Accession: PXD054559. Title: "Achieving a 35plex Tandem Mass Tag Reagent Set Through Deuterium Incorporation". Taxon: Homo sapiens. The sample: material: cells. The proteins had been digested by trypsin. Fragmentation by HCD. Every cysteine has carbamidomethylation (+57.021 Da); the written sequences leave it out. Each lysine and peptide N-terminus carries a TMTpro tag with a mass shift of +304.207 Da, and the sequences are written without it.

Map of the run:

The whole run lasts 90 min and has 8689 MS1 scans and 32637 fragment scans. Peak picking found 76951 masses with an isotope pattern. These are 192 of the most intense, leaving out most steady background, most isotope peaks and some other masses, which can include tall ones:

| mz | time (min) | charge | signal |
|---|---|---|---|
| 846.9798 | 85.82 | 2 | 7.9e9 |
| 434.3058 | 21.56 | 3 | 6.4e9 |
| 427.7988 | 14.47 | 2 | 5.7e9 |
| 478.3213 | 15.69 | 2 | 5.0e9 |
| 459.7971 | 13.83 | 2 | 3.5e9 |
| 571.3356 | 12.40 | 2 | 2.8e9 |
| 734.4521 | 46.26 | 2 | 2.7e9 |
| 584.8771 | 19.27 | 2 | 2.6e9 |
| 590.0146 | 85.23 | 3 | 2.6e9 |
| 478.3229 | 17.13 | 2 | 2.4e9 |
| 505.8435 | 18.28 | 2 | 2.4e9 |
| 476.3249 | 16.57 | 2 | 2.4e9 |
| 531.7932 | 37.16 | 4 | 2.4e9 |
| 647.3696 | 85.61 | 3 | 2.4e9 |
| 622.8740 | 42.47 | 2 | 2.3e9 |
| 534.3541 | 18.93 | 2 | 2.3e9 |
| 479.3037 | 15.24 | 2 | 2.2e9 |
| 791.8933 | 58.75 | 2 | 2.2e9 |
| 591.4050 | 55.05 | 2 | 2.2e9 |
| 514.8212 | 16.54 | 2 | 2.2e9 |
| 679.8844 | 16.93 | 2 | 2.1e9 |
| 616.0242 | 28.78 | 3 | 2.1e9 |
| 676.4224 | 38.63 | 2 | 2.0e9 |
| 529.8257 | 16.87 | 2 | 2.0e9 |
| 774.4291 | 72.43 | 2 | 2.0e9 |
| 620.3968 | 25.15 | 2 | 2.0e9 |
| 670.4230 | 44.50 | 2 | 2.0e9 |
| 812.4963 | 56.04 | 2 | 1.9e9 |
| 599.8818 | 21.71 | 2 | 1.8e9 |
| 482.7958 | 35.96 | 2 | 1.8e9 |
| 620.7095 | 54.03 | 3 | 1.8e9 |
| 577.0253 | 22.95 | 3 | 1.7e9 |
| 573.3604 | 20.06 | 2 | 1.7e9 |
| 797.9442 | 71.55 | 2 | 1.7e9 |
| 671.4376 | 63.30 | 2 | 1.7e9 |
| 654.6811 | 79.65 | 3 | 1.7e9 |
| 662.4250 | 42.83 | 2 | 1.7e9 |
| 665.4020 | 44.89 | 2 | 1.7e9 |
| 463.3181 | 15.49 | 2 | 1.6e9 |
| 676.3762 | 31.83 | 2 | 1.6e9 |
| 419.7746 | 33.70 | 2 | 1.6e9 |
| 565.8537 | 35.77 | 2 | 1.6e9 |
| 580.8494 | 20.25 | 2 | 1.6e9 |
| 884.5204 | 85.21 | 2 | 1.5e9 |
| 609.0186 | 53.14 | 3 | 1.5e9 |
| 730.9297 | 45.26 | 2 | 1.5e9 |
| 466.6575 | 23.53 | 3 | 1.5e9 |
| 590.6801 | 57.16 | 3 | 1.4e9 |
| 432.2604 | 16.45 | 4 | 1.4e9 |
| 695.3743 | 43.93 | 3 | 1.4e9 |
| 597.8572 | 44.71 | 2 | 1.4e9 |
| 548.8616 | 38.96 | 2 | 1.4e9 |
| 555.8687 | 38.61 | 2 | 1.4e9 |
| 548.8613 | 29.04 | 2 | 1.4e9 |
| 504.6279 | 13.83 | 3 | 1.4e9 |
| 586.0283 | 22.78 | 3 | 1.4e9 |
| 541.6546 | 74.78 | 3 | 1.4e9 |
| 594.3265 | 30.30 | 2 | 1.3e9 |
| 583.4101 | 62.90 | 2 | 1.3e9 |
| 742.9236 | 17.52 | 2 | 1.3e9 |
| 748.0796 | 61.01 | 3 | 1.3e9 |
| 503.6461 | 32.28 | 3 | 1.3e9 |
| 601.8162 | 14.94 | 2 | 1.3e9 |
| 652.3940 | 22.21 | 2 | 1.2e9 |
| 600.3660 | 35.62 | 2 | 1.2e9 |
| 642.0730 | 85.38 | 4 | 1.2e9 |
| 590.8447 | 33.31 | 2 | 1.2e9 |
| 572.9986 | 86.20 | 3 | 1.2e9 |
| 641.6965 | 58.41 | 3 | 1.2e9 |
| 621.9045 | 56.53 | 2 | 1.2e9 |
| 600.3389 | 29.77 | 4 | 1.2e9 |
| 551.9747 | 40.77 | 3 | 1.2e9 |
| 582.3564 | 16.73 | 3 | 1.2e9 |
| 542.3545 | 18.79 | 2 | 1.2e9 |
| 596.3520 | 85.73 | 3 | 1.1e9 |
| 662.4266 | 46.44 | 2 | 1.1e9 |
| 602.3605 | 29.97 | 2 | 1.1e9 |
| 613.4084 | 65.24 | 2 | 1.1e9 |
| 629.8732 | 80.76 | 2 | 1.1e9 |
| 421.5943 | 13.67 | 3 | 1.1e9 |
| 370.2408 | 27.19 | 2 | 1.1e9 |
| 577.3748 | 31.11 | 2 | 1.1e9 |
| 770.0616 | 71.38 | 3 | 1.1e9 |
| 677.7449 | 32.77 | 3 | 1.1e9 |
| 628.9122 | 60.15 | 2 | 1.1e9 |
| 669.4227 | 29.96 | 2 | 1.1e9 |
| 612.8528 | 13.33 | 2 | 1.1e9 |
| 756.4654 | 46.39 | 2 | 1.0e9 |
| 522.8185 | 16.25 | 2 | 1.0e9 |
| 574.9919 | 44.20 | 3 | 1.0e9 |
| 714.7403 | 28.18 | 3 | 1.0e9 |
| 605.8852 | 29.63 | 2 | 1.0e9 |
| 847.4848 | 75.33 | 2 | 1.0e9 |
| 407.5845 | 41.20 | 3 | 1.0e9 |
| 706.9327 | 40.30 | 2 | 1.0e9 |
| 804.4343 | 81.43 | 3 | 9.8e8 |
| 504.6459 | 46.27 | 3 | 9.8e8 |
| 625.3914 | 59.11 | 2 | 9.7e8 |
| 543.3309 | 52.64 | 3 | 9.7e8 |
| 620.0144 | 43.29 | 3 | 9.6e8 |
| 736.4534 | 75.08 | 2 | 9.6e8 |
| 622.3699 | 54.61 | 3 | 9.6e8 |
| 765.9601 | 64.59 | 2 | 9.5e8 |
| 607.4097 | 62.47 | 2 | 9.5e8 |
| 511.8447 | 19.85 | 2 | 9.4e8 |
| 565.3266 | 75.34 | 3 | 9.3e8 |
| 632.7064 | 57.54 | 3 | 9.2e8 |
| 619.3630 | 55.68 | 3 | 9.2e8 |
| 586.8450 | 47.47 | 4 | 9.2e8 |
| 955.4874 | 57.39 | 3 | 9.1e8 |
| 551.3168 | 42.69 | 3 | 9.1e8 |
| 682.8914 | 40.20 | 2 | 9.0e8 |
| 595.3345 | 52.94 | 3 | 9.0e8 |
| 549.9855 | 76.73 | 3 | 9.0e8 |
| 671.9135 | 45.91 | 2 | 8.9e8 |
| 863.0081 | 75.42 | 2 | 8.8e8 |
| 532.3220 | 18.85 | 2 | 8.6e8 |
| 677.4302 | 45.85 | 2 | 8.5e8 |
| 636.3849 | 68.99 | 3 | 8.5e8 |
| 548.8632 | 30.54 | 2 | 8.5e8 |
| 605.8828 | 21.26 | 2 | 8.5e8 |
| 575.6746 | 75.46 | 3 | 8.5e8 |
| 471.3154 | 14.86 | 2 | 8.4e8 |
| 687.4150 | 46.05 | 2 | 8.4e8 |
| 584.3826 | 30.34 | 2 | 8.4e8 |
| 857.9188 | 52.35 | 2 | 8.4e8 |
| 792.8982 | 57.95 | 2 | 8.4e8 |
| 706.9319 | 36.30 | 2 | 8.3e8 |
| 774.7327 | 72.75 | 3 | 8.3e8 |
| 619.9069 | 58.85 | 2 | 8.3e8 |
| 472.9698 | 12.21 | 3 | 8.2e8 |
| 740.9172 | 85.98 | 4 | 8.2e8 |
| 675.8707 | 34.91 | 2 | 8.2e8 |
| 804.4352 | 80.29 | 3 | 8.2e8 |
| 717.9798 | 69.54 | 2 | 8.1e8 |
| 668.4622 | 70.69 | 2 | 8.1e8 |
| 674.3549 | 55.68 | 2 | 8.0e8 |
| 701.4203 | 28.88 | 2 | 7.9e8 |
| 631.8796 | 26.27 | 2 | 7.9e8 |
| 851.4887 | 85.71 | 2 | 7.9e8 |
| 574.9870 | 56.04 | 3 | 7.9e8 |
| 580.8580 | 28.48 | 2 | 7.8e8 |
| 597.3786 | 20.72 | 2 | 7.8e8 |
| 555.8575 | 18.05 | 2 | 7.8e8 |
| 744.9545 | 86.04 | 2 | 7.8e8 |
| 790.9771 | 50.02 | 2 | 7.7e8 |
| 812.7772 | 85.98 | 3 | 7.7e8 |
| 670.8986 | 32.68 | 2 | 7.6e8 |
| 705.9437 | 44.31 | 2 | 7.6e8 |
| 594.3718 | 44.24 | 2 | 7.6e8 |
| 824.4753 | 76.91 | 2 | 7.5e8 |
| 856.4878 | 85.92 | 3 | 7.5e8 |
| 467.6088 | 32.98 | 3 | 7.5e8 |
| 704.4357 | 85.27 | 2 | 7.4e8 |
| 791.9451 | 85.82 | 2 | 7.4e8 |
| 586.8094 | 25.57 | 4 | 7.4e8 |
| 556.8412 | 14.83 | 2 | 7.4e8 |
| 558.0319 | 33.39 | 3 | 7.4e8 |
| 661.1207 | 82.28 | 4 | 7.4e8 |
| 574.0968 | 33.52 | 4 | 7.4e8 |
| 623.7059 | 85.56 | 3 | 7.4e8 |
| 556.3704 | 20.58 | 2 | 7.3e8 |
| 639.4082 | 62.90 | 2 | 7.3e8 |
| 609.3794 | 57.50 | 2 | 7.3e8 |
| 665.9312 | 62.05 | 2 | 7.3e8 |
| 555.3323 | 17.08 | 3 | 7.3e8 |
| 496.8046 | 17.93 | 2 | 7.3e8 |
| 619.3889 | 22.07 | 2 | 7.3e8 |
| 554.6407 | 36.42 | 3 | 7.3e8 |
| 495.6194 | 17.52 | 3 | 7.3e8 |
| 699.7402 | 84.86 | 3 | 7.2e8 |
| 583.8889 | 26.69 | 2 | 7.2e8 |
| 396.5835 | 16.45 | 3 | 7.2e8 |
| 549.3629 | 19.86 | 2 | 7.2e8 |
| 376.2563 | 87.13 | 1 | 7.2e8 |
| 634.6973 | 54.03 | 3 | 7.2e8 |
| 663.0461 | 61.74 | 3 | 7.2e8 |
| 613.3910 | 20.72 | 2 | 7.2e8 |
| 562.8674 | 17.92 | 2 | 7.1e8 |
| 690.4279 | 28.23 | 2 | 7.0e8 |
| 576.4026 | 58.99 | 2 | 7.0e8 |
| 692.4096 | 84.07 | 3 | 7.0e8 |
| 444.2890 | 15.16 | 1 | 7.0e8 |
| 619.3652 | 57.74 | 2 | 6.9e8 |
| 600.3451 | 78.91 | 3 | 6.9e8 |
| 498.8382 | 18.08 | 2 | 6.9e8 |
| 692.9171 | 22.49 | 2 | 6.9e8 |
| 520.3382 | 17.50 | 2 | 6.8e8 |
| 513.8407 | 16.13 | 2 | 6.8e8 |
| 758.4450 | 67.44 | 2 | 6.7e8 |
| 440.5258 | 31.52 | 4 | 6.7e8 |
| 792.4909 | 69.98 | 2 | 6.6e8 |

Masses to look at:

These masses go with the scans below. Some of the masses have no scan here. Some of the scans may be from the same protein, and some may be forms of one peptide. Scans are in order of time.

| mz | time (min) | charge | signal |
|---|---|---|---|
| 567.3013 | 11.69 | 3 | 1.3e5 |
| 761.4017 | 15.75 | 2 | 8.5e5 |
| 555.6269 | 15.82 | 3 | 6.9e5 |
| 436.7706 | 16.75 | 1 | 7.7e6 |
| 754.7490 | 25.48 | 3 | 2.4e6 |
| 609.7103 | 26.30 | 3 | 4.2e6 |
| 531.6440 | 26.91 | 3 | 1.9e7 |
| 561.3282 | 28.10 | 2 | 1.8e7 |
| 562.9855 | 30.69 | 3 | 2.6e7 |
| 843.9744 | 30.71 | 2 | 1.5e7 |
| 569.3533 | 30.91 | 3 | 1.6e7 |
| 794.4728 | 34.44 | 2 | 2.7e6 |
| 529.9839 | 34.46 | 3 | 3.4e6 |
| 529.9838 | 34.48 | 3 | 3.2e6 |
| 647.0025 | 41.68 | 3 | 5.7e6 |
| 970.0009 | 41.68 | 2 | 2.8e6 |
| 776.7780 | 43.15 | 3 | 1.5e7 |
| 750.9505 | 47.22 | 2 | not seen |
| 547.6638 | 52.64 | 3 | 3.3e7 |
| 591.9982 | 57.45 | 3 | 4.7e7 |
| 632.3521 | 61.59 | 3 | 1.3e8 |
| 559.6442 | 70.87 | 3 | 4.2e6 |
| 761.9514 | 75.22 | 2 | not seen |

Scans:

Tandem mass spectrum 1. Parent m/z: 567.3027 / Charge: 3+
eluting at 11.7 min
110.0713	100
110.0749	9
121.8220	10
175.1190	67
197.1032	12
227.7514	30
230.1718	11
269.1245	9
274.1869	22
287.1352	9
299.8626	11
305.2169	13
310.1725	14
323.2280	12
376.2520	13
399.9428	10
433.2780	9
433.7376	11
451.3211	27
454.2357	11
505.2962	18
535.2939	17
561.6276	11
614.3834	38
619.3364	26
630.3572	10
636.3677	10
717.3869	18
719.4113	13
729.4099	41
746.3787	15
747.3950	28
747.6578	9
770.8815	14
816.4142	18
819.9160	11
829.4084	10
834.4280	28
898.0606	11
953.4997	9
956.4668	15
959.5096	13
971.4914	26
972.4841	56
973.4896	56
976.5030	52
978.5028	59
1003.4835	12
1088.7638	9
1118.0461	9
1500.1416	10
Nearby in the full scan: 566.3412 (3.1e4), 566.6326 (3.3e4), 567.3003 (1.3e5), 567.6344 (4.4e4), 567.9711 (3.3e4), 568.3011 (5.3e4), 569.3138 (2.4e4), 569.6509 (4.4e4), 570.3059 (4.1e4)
Proposed sequence: AENQSHDYK [99%]
From: Telomere-associated protein RIF1 (RIF1, Q5UIP0)
Explained peaks:
* 110.0713 = Imm-H
* 305.2169 = tag ion
* 376.2520 = b1
* 433.7376 = y4^2
* 451.3211 = y1
* 505.2962 = b2
* 561.6276 = prec-NH3^3
* 614.3834 = y2
* 619.3364 = b3
* 729.4099 = y3
* 747.3950 = b4
* 816.4142 = b5-H2O
* 834.4280 = b5
* 953.4997 = y5
* 971.4914 = b6

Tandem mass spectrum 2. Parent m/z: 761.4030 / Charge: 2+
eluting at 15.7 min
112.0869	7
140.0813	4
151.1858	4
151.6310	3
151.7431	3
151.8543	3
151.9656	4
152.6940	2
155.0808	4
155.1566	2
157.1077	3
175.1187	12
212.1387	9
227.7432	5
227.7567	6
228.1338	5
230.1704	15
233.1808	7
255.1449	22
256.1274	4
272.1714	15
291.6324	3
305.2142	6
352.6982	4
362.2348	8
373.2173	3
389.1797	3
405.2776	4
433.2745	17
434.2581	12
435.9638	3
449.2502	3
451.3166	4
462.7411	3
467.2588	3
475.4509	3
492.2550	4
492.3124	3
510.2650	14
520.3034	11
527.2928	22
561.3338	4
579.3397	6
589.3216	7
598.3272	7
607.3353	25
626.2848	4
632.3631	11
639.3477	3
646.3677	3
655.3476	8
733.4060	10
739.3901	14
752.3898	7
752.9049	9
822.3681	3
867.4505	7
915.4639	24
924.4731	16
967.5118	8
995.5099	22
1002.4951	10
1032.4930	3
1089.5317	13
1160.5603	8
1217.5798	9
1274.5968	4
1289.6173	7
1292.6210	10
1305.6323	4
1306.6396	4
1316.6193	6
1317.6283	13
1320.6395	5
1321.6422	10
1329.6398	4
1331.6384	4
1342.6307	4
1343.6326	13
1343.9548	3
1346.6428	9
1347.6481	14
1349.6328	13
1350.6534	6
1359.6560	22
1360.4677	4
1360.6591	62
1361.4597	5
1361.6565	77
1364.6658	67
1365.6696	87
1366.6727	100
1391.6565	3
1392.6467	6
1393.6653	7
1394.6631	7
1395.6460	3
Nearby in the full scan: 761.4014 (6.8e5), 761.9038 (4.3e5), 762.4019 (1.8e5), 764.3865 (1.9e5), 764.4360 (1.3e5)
Proposed sequence: GASSPYGAPGTPR [99%]
From: Telomere-associated protein RIF1 (RIF1, Q5UIP0)
Explained peaks:
* 112.0869 = Imm-R-NH3
* 157.1077 = y1-H2O
* 175.1187 = y1
* 255.1449 = y2-NH3
* 256.1274 = internal-PGT
* 272.1714 = y2
* 305.2142 = tag ion
* 362.2348 = b1
* 373.2173 = y3
* 389.1797 = internal-PYGA
* 405.2776 = a2
* 433.2745 = b2
* 492.3124 = a3
* 510.2650 = y5-NH3
* 520.3034 = b3
* 527.2928 = y5
* 579.3397 = a4
* 589.3216 = b4-H2O
* 598.3272 = y6
* 607.3353 = b4
* 655.3476 = y7
* 752.3898 = prec-H2O^2
* 867.4505 = b6
* 915.4639 = y9
* 924.4731 = b7
* 967.5118 = a8
* 995.5099 = b8
* 1002.4951 = y10
* 1089.5317 = y11
* 1160.5603 = y12

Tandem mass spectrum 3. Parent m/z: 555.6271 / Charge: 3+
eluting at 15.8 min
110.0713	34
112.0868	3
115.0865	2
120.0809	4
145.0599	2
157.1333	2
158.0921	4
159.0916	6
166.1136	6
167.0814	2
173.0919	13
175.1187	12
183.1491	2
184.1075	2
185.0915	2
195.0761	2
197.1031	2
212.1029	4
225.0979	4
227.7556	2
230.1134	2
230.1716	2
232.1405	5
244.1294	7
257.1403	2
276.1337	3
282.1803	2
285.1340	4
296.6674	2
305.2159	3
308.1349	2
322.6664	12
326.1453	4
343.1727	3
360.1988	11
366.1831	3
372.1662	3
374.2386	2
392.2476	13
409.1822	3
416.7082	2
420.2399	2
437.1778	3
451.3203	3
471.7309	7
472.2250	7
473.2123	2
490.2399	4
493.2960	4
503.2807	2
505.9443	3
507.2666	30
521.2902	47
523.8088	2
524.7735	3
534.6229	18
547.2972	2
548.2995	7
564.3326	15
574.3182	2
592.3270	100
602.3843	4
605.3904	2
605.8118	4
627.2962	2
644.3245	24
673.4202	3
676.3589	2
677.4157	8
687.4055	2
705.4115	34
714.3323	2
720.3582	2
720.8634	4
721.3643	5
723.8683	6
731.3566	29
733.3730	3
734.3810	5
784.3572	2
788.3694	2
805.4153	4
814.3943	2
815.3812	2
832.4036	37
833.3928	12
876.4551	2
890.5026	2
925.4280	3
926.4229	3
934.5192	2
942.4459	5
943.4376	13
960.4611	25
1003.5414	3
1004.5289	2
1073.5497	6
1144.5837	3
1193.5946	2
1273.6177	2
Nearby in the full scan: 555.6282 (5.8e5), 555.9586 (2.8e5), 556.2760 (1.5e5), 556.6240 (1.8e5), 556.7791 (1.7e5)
Proposed sequence: SEAIQTSHFQGR [99%]
From: Focadhesin (FOCAD, Q5VW36)
Explained peaks:
* 110.0713 = Imm-H
* 112.0868 = Imm-R-NH3
* 120.0809 = Imm-F
* 158.0921 = y1-NH3
* 175.1187 = y1
* 197.1031 = internal-SH-CO
* 212.1029 = internal-QT-H2O
* 225.0979 = internal-SH
* 230.1134 = internal-QT
* 232.1405 = y2
* 257.1403 = internal-HF-CO
* 276.1337 = internal-FQ
* 285.1340 = internal-HF
* 305.2159 = tag ion
* 308.1349 = internal-TSH-H2O
* 322.6664 = y5^2
* 326.1453 = internal-TSH
* 343.1727 = y3-NH3
* 360.1988 = y3
* 366.1831 = y6^2
* 372.1662 = internal-SHF
* 392.2476 = b1
* 416.7082 = y7^2
* 471.7309 = y8-H2O^2
* 472.2250 = y8-NH3^2
* 473.2123 = internal-TSHF
* 490.2399 = y4-NH3
* 493.2960 = a2
* 503.2807 = b2-H2O
* 507.2666 = y4
* 521.2902 = b2
* 564.3326 = a3
* 574.3182 = b3-H2O
* 592.3270 = b3
* 627.2962 = y5-NH3
* 644.3245 = y5
* 677.4157 = a4
* 687.4055 = b4-H2O
* 705.4115 = b4
* 714.3323 = y6-NH3
* 731.3566 = y6
* 814.3943 = y7-H2O
* 815.3812 = y7-NH3
* 832.4036 = y7
* 934.5192 = b6
* 942.4459 = y8-H2O
* 943.4376 = y8-NH3
* 960.4611 = y8
* 1003.5414 = b7-H2O
* 1004.5289 = b7-NH3
* 1073.5497 = y9
* 1144.5837 = y10
* 1273.6177 = y11

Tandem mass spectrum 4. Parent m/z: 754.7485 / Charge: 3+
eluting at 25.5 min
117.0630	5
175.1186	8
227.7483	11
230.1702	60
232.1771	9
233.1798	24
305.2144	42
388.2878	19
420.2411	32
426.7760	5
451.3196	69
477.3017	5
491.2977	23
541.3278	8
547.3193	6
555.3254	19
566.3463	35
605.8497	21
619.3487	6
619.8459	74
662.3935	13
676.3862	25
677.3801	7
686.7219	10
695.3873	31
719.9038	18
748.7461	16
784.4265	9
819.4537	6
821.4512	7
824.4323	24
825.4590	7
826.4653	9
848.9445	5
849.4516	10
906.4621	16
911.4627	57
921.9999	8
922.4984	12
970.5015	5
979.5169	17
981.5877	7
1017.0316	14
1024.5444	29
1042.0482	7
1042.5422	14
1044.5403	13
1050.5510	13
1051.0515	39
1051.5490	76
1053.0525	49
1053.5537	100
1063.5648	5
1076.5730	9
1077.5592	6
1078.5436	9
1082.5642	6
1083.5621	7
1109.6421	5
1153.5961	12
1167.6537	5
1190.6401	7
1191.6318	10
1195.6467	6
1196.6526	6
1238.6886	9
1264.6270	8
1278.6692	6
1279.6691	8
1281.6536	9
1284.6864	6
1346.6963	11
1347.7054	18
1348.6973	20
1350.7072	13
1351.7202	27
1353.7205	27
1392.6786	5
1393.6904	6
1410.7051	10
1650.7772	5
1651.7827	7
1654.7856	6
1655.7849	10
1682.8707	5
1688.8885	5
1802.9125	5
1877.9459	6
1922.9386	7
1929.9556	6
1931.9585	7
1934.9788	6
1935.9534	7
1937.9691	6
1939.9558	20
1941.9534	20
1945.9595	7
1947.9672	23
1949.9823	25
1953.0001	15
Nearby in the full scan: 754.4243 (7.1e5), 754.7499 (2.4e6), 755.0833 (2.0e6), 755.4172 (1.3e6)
Proposed sequence: DKEQELSEEDK [99%]
From: 26S proteasome non-ATPase regulatory subunit 2 (PSMD2, Q13200)
Explained peaks:
* 305.2144 = tag ion
* 420.2411 = b1
* 426.7760 = b2^2
* 451.3196 = y1
* 491.2977 = b3^2
* 555.3254 = b4^2
* 566.3463 = y2
* 619.8459 = b5^2
* 676.3862 = b6^2
* 677.3801 = y3-H2O
* 695.3873 = y3
* 719.9038 = b7^2
* 748.7461 = prec-H2O^3
* 784.4265 = b8^2
* 819.4537 = internal-KEQE
* 824.4323 = y4
* 848.9445 = b9^2
* 849.4516 = b9^2 M+1
* 906.4621 = b10^2
* 911.4627 = y5
* 921.9999 = y10^2
* 922.4984 = y10^2 M+1
* 981.5877 = b3
* 1024.5444 = y6
* 1109.6421 = b4
* 1153.5961 = y7
* 1238.6886 = b5
* 1264.6270 = y8-NH3
* 1281.6536 = y8
* 1392.6786 = y9-H2O
* 1393.6904 = y9-H2O M+1
* 1410.7051 = y9

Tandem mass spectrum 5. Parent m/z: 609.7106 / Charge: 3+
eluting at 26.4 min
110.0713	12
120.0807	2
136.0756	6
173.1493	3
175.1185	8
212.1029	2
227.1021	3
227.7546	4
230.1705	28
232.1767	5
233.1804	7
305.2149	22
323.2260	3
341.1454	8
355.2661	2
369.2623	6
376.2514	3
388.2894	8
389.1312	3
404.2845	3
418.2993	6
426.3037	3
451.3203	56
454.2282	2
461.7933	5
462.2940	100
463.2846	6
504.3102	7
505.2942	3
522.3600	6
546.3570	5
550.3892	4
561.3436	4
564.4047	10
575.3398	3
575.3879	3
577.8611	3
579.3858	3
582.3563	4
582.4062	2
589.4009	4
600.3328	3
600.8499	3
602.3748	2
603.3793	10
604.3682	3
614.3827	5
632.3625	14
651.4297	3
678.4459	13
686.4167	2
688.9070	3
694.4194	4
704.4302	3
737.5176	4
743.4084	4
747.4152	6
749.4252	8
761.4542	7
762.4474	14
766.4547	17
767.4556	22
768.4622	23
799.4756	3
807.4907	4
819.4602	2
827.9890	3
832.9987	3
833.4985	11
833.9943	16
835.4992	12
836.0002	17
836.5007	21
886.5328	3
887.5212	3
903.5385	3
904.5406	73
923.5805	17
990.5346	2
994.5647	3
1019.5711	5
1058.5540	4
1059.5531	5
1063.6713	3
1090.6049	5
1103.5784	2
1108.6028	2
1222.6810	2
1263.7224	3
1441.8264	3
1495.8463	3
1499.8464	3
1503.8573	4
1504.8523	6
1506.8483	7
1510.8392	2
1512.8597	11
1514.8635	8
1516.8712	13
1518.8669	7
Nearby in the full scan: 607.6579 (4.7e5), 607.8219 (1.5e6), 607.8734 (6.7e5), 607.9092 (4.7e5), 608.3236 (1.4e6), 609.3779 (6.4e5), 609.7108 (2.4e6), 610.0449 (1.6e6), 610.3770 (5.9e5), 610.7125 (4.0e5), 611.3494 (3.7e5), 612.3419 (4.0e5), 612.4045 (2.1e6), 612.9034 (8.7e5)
Proposed sequence: KADPENIK [99%]
From: Telomere-associated protein RIF1 (RIF1, Q5UIP0)
Explained peaks:
* 305.2149 = tag ion
* 341.1454 = internal-PEN
* 369.2623 = b1^2
* 451.3203 = y1
* 454.2282 = internal-PENI
* 462.2940 = b3^2
* 564.4047 = y2
* 575.3398 = b5^2
* 632.3625 = b6^2
* 678.4459 = y3
* 688.9070 = b7^2
* 737.5176 = b1
* 807.4907 = y4
* 886.5328 = y5-H2O
* 887.5212 = y5-NH3
* 904.5406 = y5
* 923.5805 = b3
* 1019.5711 = y6
* 1090.6049 = y7
* 1263.7224 = b6

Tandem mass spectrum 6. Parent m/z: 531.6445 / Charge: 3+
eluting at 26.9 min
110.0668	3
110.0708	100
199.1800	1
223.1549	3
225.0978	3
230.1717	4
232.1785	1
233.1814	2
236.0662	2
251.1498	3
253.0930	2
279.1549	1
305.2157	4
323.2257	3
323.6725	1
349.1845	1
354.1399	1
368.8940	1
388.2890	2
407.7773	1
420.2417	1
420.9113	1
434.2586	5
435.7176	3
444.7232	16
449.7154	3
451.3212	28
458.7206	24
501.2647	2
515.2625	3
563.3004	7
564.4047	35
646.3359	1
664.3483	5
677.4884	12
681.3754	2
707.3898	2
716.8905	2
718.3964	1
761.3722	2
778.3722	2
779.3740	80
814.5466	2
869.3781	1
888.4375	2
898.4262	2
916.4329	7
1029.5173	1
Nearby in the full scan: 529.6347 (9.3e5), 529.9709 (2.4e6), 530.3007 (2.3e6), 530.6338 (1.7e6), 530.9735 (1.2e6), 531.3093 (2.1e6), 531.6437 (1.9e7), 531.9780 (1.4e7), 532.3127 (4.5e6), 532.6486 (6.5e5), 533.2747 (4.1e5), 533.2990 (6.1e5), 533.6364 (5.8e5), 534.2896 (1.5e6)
Proposed sequence: EETDHLIK [99%]
From: Myotubularin-related protein 12 (MTMR12, Q9C0I1)
Explained peaks:
* 110.0708 = Imm-H
* 223.1549 = internal-HL-CO
* 225.0978 = internal-DH-CO
* 251.1498 = internal-HL
* 253.0930 = internal-DH
* 305.2157 = tag ion
* 354.1399 = internal-TDH
* 407.7773 = y4^2
* 434.2586 = b1
* 449.7154 = b5-H2O^2
* 451.3212 = y1
* 458.7206 = b5^2
* 515.2625 = b6^2
* 563.3004 = b2
* 564.4047 = y2
* 646.3359 = b3-H2O
* 664.3483 = b3
* 677.4884 = y3
* 779.3740 = b4
* 814.5466 = y4
* 888.4375 = a5
* 898.4262 = b5-H2O
* 916.4329 = b5
* 1029.5173 = b6

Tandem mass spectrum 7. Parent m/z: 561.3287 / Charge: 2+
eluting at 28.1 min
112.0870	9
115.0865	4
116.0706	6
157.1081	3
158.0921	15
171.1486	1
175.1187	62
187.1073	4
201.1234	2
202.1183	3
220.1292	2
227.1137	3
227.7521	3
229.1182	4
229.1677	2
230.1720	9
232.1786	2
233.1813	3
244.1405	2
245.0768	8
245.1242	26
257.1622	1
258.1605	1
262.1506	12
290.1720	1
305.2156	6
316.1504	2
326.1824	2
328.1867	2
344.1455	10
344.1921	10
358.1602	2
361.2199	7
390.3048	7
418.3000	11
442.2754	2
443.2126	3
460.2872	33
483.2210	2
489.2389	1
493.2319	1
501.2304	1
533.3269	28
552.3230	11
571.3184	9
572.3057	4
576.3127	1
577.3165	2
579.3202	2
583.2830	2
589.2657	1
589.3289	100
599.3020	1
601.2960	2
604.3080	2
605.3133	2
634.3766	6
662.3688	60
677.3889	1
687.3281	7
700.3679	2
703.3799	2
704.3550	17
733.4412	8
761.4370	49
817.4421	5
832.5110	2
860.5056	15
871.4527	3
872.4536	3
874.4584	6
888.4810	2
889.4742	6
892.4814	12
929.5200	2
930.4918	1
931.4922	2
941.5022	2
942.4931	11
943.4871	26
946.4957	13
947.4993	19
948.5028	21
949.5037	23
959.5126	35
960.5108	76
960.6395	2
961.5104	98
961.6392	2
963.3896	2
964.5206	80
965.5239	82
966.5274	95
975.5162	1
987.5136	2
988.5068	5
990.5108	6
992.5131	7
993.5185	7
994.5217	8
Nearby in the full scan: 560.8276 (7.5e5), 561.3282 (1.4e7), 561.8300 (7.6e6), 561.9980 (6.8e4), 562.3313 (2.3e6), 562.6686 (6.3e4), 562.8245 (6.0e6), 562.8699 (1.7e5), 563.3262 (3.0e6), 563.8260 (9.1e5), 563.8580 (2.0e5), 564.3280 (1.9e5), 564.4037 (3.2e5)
Proposed sequence: IDEVVSR [99%]
From: RNA demethylase ALKBH5 (ALKBH5, Q6P6C2)
Explained peaks:
* 112.0870 = Imm-R-NH3
* 157.1081 = y1-H2O
* 158.0921 = y1-NH3
* 175.1187 = y1
* 244.1405 = y2-H2O
* 245.1242 = y2-NH3
* 262.1506 = y2
* 305.2156 = tag ion
* 328.1867 = internal-EVV
* 344.1455 = internal-DEV
* 344.1921 = y3-NH3
* 361.2199 = y3
* 390.3048 = a1
* 418.3000 = b1
* 442.2754 = y4-H2O
* 443.2126 = internal-DEVV
* 460.2872 = y4
* 533.3269 = b2
* 552.3230 = prec-H2O^2
* 571.3184 = y5-H2O
* 572.3057 = y5-NH3
* 589.3289 = y5
* 634.3766 = a3
* 662.3688 = b3
* 687.3281 = y6-NH3
* 704.3550 = y6
* 733.4412 = a4
* 761.4370 = b4
* 832.5110 = a5
* 860.5056 = b5
* 929.5200 = b6-H2O

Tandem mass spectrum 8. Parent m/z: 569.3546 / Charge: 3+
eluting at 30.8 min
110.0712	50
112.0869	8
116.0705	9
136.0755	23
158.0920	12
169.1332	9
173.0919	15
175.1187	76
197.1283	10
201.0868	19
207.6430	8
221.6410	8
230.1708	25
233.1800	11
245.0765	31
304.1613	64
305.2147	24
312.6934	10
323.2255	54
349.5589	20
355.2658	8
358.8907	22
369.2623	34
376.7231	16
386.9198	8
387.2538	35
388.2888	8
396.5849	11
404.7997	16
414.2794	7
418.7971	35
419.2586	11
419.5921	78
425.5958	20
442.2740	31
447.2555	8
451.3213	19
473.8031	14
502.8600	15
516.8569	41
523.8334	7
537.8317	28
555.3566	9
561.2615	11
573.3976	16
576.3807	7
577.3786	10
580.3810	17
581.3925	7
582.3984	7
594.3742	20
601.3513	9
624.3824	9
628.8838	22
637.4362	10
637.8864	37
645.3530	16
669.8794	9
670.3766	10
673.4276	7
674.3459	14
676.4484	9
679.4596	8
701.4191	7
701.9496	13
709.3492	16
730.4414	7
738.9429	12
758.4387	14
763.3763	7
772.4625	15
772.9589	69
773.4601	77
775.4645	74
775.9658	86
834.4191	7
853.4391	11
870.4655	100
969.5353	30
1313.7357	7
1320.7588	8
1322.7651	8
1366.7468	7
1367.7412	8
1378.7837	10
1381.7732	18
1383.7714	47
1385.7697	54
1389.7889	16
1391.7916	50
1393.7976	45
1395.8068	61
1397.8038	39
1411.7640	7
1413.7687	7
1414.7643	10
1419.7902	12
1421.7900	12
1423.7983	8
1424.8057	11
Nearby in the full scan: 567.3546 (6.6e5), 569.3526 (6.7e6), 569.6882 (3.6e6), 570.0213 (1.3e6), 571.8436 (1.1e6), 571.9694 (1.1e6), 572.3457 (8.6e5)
Proposed sequence: KVPVIQEER [99%]
From: Non-structural maintenance of chromosomes element 4 homolog A (NSMCE4A, Q9NXX6)
Explained peaks:
* 112.0869 = Imm-R-NH3
* 158.0920 = y1-NH3
* 175.1187 = y1
* 304.1613 = y2
* 305.2147 = tag ion
* 369.2623 = b1^2
* 418.7971 = b2^2
* 516.8569 = b4^2
* 561.2615 = y4
* 573.3976 = b5^2
* 674.3459 = y5
* 701.9496 = b7^2
* 853.4391 = y7-NH3
* 870.4655 = y7
* 969.5353 = y8

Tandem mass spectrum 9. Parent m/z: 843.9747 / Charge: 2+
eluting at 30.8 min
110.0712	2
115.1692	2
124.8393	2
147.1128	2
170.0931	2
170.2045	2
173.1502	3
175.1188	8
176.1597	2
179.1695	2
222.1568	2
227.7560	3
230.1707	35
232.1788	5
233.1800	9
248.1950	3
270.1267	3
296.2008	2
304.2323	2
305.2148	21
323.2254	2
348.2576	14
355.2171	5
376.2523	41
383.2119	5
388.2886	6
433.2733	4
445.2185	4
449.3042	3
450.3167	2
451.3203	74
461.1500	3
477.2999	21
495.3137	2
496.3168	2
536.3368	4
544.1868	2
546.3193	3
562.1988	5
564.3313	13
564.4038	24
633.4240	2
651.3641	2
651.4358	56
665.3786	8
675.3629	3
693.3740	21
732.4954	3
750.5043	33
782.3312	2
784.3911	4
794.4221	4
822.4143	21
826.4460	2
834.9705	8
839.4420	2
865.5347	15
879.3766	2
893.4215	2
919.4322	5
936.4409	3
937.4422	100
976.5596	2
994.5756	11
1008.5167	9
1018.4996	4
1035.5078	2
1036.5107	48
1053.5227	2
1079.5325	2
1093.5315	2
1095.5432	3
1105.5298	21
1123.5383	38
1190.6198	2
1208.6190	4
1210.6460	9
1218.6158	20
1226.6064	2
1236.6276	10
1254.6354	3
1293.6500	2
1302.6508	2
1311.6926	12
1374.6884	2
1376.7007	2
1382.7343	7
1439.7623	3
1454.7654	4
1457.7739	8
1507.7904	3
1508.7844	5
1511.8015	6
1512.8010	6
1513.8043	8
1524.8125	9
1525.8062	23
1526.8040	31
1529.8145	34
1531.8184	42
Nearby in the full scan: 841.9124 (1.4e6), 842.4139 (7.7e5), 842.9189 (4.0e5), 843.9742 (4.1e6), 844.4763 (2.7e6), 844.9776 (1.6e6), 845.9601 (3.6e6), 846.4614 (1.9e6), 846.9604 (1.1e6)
Proposed sequence: ATSEEDVSIK [99%]
From: Telomere-associated protein RIF1 (RIF1, Q5UIP0)
Explained peaks:
* 305.2148 = tag ion
* 348.2576 = a1
* 376.2523 = b1
* 433.2733 = y5^2
* 449.3042 = a2
* 451.3203 = y1
* 461.1500 = internal-SEED
* 477.2999 = b2
* 536.3368 = a3
* 546.3193 = b3-H2O
* 564.3313 = b3
* 564.4038 = y2
* 633.4240 = y3-H2O
* 651.4358 = y3
* 665.3786 = a4
* 675.3629 = b4-H2O
* 693.3740 = b4
* 732.4954 = y4-H2O
* 750.5043 = y4
* 794.4221 = a5
* 822.4143 = b5
* 834.9705 = prec-H2O^2
* 865.5347 = y5
* 919.4322 = b6-H2O
* 937.4422 = b6
* 976.5596 = y6-H2O
* 994.5756 = y6
* 1008.5167 = a7
* 1018.4996 = b7-H2O
* 1036.5107 = b7
* 1095.5432 = a8
* 1105.5298 = b8-H2O
* 1123.5383 = b8
* 1210.6460 = y8
* 1218.6158 = b9-H2O
* 1236.6276 = b9
* 1311.6926 = y9

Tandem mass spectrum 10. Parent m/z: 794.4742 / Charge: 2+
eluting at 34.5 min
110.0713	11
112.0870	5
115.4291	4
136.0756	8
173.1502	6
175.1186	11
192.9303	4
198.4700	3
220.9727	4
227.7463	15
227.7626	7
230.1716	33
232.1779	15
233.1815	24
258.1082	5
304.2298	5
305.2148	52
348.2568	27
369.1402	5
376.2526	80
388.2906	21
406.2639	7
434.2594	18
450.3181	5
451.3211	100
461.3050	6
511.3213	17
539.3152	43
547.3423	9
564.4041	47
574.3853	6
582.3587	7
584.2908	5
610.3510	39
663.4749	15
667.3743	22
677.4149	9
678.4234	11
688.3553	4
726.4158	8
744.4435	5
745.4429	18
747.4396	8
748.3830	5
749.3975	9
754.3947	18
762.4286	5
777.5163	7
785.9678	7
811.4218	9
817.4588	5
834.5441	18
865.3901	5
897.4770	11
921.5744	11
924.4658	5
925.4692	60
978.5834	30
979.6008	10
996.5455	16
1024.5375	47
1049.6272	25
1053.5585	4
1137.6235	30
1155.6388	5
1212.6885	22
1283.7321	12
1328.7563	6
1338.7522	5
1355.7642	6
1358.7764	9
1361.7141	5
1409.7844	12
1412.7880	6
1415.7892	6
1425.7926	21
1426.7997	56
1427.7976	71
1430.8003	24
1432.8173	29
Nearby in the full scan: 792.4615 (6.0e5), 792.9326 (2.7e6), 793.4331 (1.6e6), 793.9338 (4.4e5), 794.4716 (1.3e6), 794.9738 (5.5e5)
Proposed sequence: AYAGSGNVLK [99%]
From: 26S proteasome non-ATPase regulatory subunit 2 (PSMD2, Q13200)
Explained peaks:
* 136.0756 = Imm-Y
* 305.2148 = tag ion
* 348.2568 = a1
* 376.2526 = b1
* 451.3211 = y1
* 511.3213 = a2
* 539.3152 = b2
* 564.4041 = y2
* 582.3587 = a3
* 610.3510 = b3
* 663.4749 = y3
* 667.3743 = b4
* 777.5163 = y4
* 785.9678 = prec-NH3^2
* 811.4218 = b6
* 834.5441 = y5
* 897.4770 = a7
* 921.5744 = y6
* 925.4692 = b7
* 978.5834 = y7
* 996.5455 = a8
* 1024.5375 = b8
* 1049.6272 = y8
* 1137.6235 = b9
* 1212.6885 = y9

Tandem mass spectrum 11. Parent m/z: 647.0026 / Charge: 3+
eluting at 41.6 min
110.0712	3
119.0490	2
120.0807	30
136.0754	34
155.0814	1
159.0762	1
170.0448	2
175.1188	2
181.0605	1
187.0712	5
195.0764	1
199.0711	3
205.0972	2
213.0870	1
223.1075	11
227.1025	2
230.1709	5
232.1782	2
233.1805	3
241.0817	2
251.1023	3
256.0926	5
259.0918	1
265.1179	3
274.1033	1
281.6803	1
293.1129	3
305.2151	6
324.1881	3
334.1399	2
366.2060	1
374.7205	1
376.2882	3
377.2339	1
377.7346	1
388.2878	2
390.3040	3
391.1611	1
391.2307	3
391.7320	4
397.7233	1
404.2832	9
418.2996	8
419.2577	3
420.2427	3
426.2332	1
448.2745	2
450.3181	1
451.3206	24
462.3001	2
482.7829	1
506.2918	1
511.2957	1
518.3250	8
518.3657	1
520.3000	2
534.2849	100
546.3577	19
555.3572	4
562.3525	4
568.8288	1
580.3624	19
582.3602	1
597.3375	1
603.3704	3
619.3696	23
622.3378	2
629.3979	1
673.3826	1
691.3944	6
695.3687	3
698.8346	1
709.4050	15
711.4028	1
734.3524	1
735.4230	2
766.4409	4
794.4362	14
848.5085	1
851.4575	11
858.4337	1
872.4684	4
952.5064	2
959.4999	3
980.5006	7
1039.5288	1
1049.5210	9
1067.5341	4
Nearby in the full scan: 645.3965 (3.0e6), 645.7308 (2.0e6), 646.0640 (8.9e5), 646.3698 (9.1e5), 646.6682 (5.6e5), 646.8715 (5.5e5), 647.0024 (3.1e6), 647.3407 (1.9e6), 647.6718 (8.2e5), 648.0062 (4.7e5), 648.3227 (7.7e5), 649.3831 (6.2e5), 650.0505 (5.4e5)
Proposed sequence: VNEFGESYEEK [99%]
From: Lipid scramblase CLPTM1L (CLPTM1L, Q96KA5)
Explained peaks:
* 120.0807 = Imm-F
* 136.0754 = Imm-Y
* 159.0762 = internal-GE-CO
* 187.0712 = internal-GE
* 205.0972 = internal-FG
* 223.1075 = internal-SY-CO
* 241.0817 = internal-EE-H2O
* 251.1023 = internal-SY
* 256.0926 = internal-GES-H2O
* 259.0918 = internal-EE
* 265.1179 = internal-YE-CO
* 274.1033 = internal-GES
* 281.6803 = y2-H2O^2
* 293.1129 = internal-YE
* 305.2151 = tag ion
* 334.1399 = internal-EFG
* 376.2882 = a1
* 391.1611 = internal-NEF
* 404.2832 = b1
* 451.3206 = y1
* 518.3250 = b2
* 562.3525 = y2-H2O
* 580.3624 = y2
* 619.3696 = a3
* 691.3944 = y3-H2O
* 709.4050 = y3
* 766.4409 = a4
* 794.4362 = b4
* 851.4575 = b5
* 872.4684 = y4
* 952.5064 = a6
* 959.4999 = y5
* 980.5006 = b6
* 1049.5210 = b7-H2O
* 1067.5341 = b7

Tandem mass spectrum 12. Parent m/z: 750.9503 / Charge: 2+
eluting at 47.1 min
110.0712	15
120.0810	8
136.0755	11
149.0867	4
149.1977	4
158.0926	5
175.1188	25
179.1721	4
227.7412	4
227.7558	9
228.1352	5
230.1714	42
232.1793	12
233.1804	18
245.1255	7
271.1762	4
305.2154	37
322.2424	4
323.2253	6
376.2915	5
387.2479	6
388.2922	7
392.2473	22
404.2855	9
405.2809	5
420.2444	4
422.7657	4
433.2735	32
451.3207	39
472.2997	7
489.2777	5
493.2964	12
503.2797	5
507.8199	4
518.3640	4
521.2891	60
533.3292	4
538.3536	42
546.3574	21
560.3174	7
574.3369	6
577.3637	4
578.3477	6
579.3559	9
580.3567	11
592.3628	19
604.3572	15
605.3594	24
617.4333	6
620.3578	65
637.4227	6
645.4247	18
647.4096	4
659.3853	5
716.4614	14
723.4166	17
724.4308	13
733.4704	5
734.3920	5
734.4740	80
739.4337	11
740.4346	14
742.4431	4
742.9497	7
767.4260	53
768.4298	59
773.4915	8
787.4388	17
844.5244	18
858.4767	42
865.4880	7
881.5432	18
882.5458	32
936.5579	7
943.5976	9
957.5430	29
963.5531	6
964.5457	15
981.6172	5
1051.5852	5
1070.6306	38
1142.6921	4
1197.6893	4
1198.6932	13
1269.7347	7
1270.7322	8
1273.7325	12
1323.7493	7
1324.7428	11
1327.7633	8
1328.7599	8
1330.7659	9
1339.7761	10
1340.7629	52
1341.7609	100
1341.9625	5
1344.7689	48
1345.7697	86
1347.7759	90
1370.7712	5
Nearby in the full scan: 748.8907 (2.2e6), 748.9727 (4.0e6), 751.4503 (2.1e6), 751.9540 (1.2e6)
Proposed sequence: SEVFPVSK [99%]
From: Telomere-associated protein RIF1 (RIF1, Q5UIP0)
Explained peaks:
* 120.0810 = Imm-F
* 305.2154 = tag ion
* 392.2473 = b1
* 451.3207 = y1
* 493.2964 = a2
* 503.2797 = b2-H2O
* 521.2891 = b2
* 538.3536 = y2
* 592.3628 = a3
* 620.3578 = b3
* 637.4227 = y3
* 716.4614 = y4-H2O
* 734.4740 = y4
* 739.4337 = a4
* 742.4431 = prec-NH3^2
* 742.9497 = prec-NH3^2 M+1
* 767.4260 = b4
* 881.5432 = y5
* 963.5531 = b6

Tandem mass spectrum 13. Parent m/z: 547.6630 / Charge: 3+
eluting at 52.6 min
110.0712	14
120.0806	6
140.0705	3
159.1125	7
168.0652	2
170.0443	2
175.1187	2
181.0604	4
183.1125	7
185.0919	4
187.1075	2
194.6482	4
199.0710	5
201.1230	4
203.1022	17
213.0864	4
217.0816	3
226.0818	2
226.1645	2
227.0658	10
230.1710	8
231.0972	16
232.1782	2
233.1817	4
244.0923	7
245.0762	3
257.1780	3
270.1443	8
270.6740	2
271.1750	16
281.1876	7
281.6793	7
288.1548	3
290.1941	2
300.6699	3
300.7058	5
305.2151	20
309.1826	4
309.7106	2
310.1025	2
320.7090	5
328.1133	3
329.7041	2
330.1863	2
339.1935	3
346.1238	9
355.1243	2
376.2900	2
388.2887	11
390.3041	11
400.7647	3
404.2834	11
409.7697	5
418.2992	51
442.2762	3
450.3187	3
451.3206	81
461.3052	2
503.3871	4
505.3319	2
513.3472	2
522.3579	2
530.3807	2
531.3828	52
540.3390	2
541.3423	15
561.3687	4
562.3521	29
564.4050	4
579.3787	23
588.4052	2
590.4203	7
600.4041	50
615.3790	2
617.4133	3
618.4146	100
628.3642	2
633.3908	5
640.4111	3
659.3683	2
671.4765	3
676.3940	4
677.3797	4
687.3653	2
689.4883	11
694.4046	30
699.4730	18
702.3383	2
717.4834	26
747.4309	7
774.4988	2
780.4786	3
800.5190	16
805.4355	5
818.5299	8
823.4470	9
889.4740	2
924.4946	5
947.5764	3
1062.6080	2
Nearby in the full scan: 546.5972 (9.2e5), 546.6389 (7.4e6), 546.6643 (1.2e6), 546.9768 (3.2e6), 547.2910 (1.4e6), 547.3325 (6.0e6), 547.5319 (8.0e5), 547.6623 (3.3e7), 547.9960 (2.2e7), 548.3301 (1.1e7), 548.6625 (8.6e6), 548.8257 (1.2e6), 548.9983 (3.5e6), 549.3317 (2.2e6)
Proposed sequence: LLSVTEDQK [99%]
From: Focadhesin (FOCAD, Q5VW36)
Explained peaks:
* 159.1125 = internal-SV-CO
* 183.1125 = internal-LS-H2O
* 187.1075 = internal-SV
* 201.1230 = internal-LS
* 203.1022 = internal-TE-CO
* 213.0864 = internal-TE-H2O
* 217.0816 = internal-ED-CO
* 226.1645 = y1^2
* 227.0658 = internal-ED-H2O
* 231.0972 = internal-TE
* 244.0923 = internal-DQ
* 245.0762 = internal-ED
* 270.1443 = internal-SVT-H2O
* 281.6793 = y2-NH3^2
* 288.1548 = internal-SVT
* 290.1941 = y2^2
* 305.2151 = tag ion
* 328.1133 = internal-TED-H2O
* 339.1935 = y3-NH3^2
* 346.1238 = internal-TED
* 390.3041 = a1
* 418.2992 = b1
* 451.3206 = y1
* 503.3871 = a2
* 531.3828 = b2
* 561.3687 = y2-H2O
* 562.3521 = y2-NH3
* 579.3787 = y2
* 590.4203 = a3
* 600.4041 = b3-H2O
* 618.4146 = b3
* 676.3940 = y3-H2O
* 677.3797 = y3-NH3
* 689.4883 = a4
* 694.4046 = y3
* 699.4730 = b4-H2O
* 717.4834 = b4
* 800.5190 = b5-H2O
* 805.4355 = y4-H2O
* 818.5299 = b5
* 823.4470 = y4
* 924.4946 = y5
* 947.5764 = b6
* 1062.6080 = b7

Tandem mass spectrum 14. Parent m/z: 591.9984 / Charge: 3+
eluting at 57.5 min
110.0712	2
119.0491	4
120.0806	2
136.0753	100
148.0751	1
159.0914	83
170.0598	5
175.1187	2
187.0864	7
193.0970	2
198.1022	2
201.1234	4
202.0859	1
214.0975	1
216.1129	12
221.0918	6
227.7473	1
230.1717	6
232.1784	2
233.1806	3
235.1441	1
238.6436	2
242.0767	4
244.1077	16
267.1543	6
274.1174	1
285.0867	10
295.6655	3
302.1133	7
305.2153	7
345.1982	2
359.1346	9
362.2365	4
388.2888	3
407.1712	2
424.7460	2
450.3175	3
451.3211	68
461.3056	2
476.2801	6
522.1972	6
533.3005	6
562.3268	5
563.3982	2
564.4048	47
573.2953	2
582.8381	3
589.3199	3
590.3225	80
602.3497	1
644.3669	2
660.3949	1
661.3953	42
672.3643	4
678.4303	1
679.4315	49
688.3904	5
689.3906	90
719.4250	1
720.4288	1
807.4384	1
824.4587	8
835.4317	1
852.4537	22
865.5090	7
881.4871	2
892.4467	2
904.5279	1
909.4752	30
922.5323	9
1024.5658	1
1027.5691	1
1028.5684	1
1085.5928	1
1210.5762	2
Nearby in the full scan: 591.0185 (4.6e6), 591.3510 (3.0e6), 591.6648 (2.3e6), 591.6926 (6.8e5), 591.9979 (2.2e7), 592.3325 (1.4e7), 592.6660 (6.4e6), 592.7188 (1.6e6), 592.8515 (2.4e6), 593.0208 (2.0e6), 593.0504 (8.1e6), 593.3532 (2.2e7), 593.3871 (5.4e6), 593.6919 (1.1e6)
Proposed sequence: GNGGVYGWDLK [99%]
From: Dolichol-phosphate mannosyltransferase subunit 1 (DPM1, O60762)
Explained peaks:
* 136.0753 = Imm-Y
* 159.0914 = Imm-W
* 193.0970 = internal-YG-CO
* 216.1129 = internal-GW-CO
* 221.0918 = internal-YG
* 244.1077 = internal-GW
* 274.1174 = internal-WD-CO
* 302.1133 = internal-WD
* 305.2153 = tag ion
* 359.1346 = internal-GWD
* 362.2365 = b1
* 407.1712 = internal-YGW
* 424.7460 = y4-NH3^2
* 451.3211 = y1
* 476.2801 = b2
* 522.1972 = internal-YGWD
* 533.3005 = b3
* 562.3268 = a4
* 564.4048 = y2
* 573.2953 = b4-NH3
* 590.3225 = b4
* 661.3953 = a5
* 672.3643 = b5-NH3
* 679.4315 = y3
* 689.3906 = b5
* 824.4587 = a6
* 835.4317 = b6-NH3
* 852.4537 = b6
* 865.5090 = y4
* 892.4467 = b7-NH3
* 904.5279 = y5-H2O
* 909.4752 = b7
* 922.5323 = y5
* 1085.5928 = y6
* 1210.5762 = b9

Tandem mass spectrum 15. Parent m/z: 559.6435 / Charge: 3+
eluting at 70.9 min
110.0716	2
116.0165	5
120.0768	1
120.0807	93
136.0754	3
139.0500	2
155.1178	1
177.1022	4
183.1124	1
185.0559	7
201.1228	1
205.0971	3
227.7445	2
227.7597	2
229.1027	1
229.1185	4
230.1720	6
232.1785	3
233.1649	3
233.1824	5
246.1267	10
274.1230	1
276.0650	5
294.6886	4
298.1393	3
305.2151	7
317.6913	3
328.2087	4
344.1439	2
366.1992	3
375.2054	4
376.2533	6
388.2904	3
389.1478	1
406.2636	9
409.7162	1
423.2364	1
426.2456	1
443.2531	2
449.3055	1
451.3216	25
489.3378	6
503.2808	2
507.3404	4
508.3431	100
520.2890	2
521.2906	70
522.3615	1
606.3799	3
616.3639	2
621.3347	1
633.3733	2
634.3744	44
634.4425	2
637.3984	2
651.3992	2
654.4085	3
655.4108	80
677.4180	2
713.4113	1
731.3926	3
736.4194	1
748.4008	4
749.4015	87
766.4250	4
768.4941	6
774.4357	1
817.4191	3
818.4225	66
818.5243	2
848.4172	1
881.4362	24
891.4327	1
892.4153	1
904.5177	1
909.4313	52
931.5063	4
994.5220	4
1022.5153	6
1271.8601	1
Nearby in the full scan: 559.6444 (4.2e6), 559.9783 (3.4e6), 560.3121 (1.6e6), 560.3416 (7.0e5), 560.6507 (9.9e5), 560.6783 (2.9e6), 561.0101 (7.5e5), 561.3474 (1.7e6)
Proposed sequence: TDLDCIFGK [99%]
From: PIN2/TERF1-interacting telomerase inhibitor 1 (PINX1, Q96BK5)
Explained peaks:
* 120.0807 = Imm-F
* 177.1022 = internal-FG-CO
* 201.1228 = internal-DL-CO
* 205.0971 = internal-FG
* 229.1185 = internal-DL
* 246.1267 = internal-CI-CO
* 274.1230 = internal-CI
* 276.0650 = internal-DC
* 305.2151 = tag ion
* 328.2087 = y3^2
* 344.1439 = internal-DLD
* 389.1478 = internal-LDC
* 406.2636 = b1
* 451.3216 = y1
* 503.2808 = b2-H2O
* 508.3431 = y2
* 521.2906 = b2
* 606.3799 = a3
* 616.3639 = b3-H2O
* 634.3744 = b3
* 637.3984 = y3-H2O
* 655.4108 = y3
* 731.3926 = b4-H2O
* 749.4015 = b4
* 768.4941 = y4
* 881.4362 = a5
* 909.4313 = b5
* 994.5220 = a6
* 1022.5153 = b6

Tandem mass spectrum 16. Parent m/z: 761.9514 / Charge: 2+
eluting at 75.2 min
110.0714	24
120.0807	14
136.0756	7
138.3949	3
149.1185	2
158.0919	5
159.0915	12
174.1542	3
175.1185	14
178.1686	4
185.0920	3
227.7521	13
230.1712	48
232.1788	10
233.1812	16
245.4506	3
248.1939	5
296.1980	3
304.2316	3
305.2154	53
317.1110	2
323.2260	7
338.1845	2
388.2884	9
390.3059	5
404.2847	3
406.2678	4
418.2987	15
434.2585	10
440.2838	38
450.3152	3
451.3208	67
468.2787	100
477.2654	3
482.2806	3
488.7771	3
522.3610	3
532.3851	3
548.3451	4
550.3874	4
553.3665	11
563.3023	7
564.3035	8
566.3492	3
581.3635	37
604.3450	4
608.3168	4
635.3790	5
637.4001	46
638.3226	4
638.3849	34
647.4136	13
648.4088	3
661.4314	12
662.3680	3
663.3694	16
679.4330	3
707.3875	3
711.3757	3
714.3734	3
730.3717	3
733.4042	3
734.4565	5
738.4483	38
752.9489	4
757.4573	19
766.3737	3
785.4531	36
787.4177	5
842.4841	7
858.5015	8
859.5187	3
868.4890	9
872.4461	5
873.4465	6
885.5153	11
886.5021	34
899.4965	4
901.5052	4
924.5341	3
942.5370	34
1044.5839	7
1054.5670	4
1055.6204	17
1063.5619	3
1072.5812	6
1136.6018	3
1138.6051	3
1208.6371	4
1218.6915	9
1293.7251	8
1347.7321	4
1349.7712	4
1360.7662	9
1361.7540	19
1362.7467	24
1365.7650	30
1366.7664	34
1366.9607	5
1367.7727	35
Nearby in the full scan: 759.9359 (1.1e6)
Proposed sequence: YIGFTWK [99%]
From: Intraflagellar transport protein 57 homolog (IFT57, Q9NWB7)
Explained peaks:
* 120.0807 = Imm-F
* 136.0756 = Imm-Y
* 159.0915 = Imm-W
* 305.2154 = tag ion
* 434.2585 = y4-H2O^2
* 440.2838 = a1
* 451.3208 = y1
* 468.2787 = b1
* 553.3665 = a2
* 581.3635 = b2
* 637.4001 = y2
* 638.3849 = b3
* 738.4483 = y3
* 752.9489 = prec-H2O^2
* 757.4573 = a4
* 785.4531 = b4
* 858.5015 = a5
* 868.4890 = b5-H2O
* 885.5153 = y4
* 886.5021 = b5
* 924.5341 = y5-H2O
* 942.5370 = y5
* 1044.5839 = a6
* 1054.5670 = b6-H2O
* 1055.6204 = y6
* 1072.5812 = b6

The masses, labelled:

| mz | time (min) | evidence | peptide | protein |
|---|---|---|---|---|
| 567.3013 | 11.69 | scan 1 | AENQSHDYK | RIF1 |
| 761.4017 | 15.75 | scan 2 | GASSPYGAPGTPR | RIF1 |
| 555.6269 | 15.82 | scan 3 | SEAIQTSHFQGR | FOCAD |
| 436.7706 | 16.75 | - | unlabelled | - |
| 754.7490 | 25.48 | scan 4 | DKEQELSEEDK | PSMD2 |
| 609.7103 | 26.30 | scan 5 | KADPENIK | RIF1 |
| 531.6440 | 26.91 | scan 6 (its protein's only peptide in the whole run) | EETDHLIK | MTMR12 (rests on one peptide) |
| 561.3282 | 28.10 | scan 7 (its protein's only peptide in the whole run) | IDEVVSR | ALKBH5 (rests on one peptide) |
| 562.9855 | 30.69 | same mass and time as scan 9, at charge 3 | ATSEEDVSIK | RIF1 |
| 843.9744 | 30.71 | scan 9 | ATSEEDVSIK | RIF1 |
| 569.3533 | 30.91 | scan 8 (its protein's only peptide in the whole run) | KVPVIQEER | NSMCE4A (rests on one peptide) |
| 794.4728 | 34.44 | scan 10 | AYAGSGNVLK | PSMD2 |
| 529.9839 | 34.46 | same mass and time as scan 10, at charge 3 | AYAGSGNVLK | PSMD2 |
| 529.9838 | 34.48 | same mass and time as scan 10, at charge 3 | AYAGSGNVLK | PSMD2 |
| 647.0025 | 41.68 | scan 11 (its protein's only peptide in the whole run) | VNEFGESYEEK | CLPTM1L (rests on one peptide) |
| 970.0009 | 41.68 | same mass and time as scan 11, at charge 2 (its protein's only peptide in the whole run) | VNEFGESYEEK | CLPTM1L (rests on one peptide) |
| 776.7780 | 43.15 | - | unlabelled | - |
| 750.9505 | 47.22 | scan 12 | SEVFPVSK | RIF1 |
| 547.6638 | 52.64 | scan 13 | LLSVTEDQK | FOCAD |
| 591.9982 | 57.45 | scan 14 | GNGGVYGWDLK | DPM1 |
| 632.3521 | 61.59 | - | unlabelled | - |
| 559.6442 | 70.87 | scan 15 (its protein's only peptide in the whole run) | TDLDCIFGK | PINX1 (rests on one peptide) |
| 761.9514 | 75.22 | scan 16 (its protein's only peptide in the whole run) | YIGFTWK | IFT57 (rests on one peptide) |

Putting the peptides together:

- Scans 1, 2, 5, 9 and 12: 5 peptides of Telomere-associated protein RIF1 (RIF1, Q5UIP0). These scans cover residues 399-411, 540-547, 1505-1512 and 1597-1615 of its 2472 residues.
- Scans 3 and 13: 2 peptides of Focadhesin (FOCAD, Q5VW36). These scans cover residues 335-343 and 1295-1306 of its 1801 residues.
- Scans 4 and 10: 2 peptides of 26S proteasome non-ATPase regulatory subunit 2 (PSMD2, Q13200). These scans cover residues 40-50 and 599-608 of its 908 residues.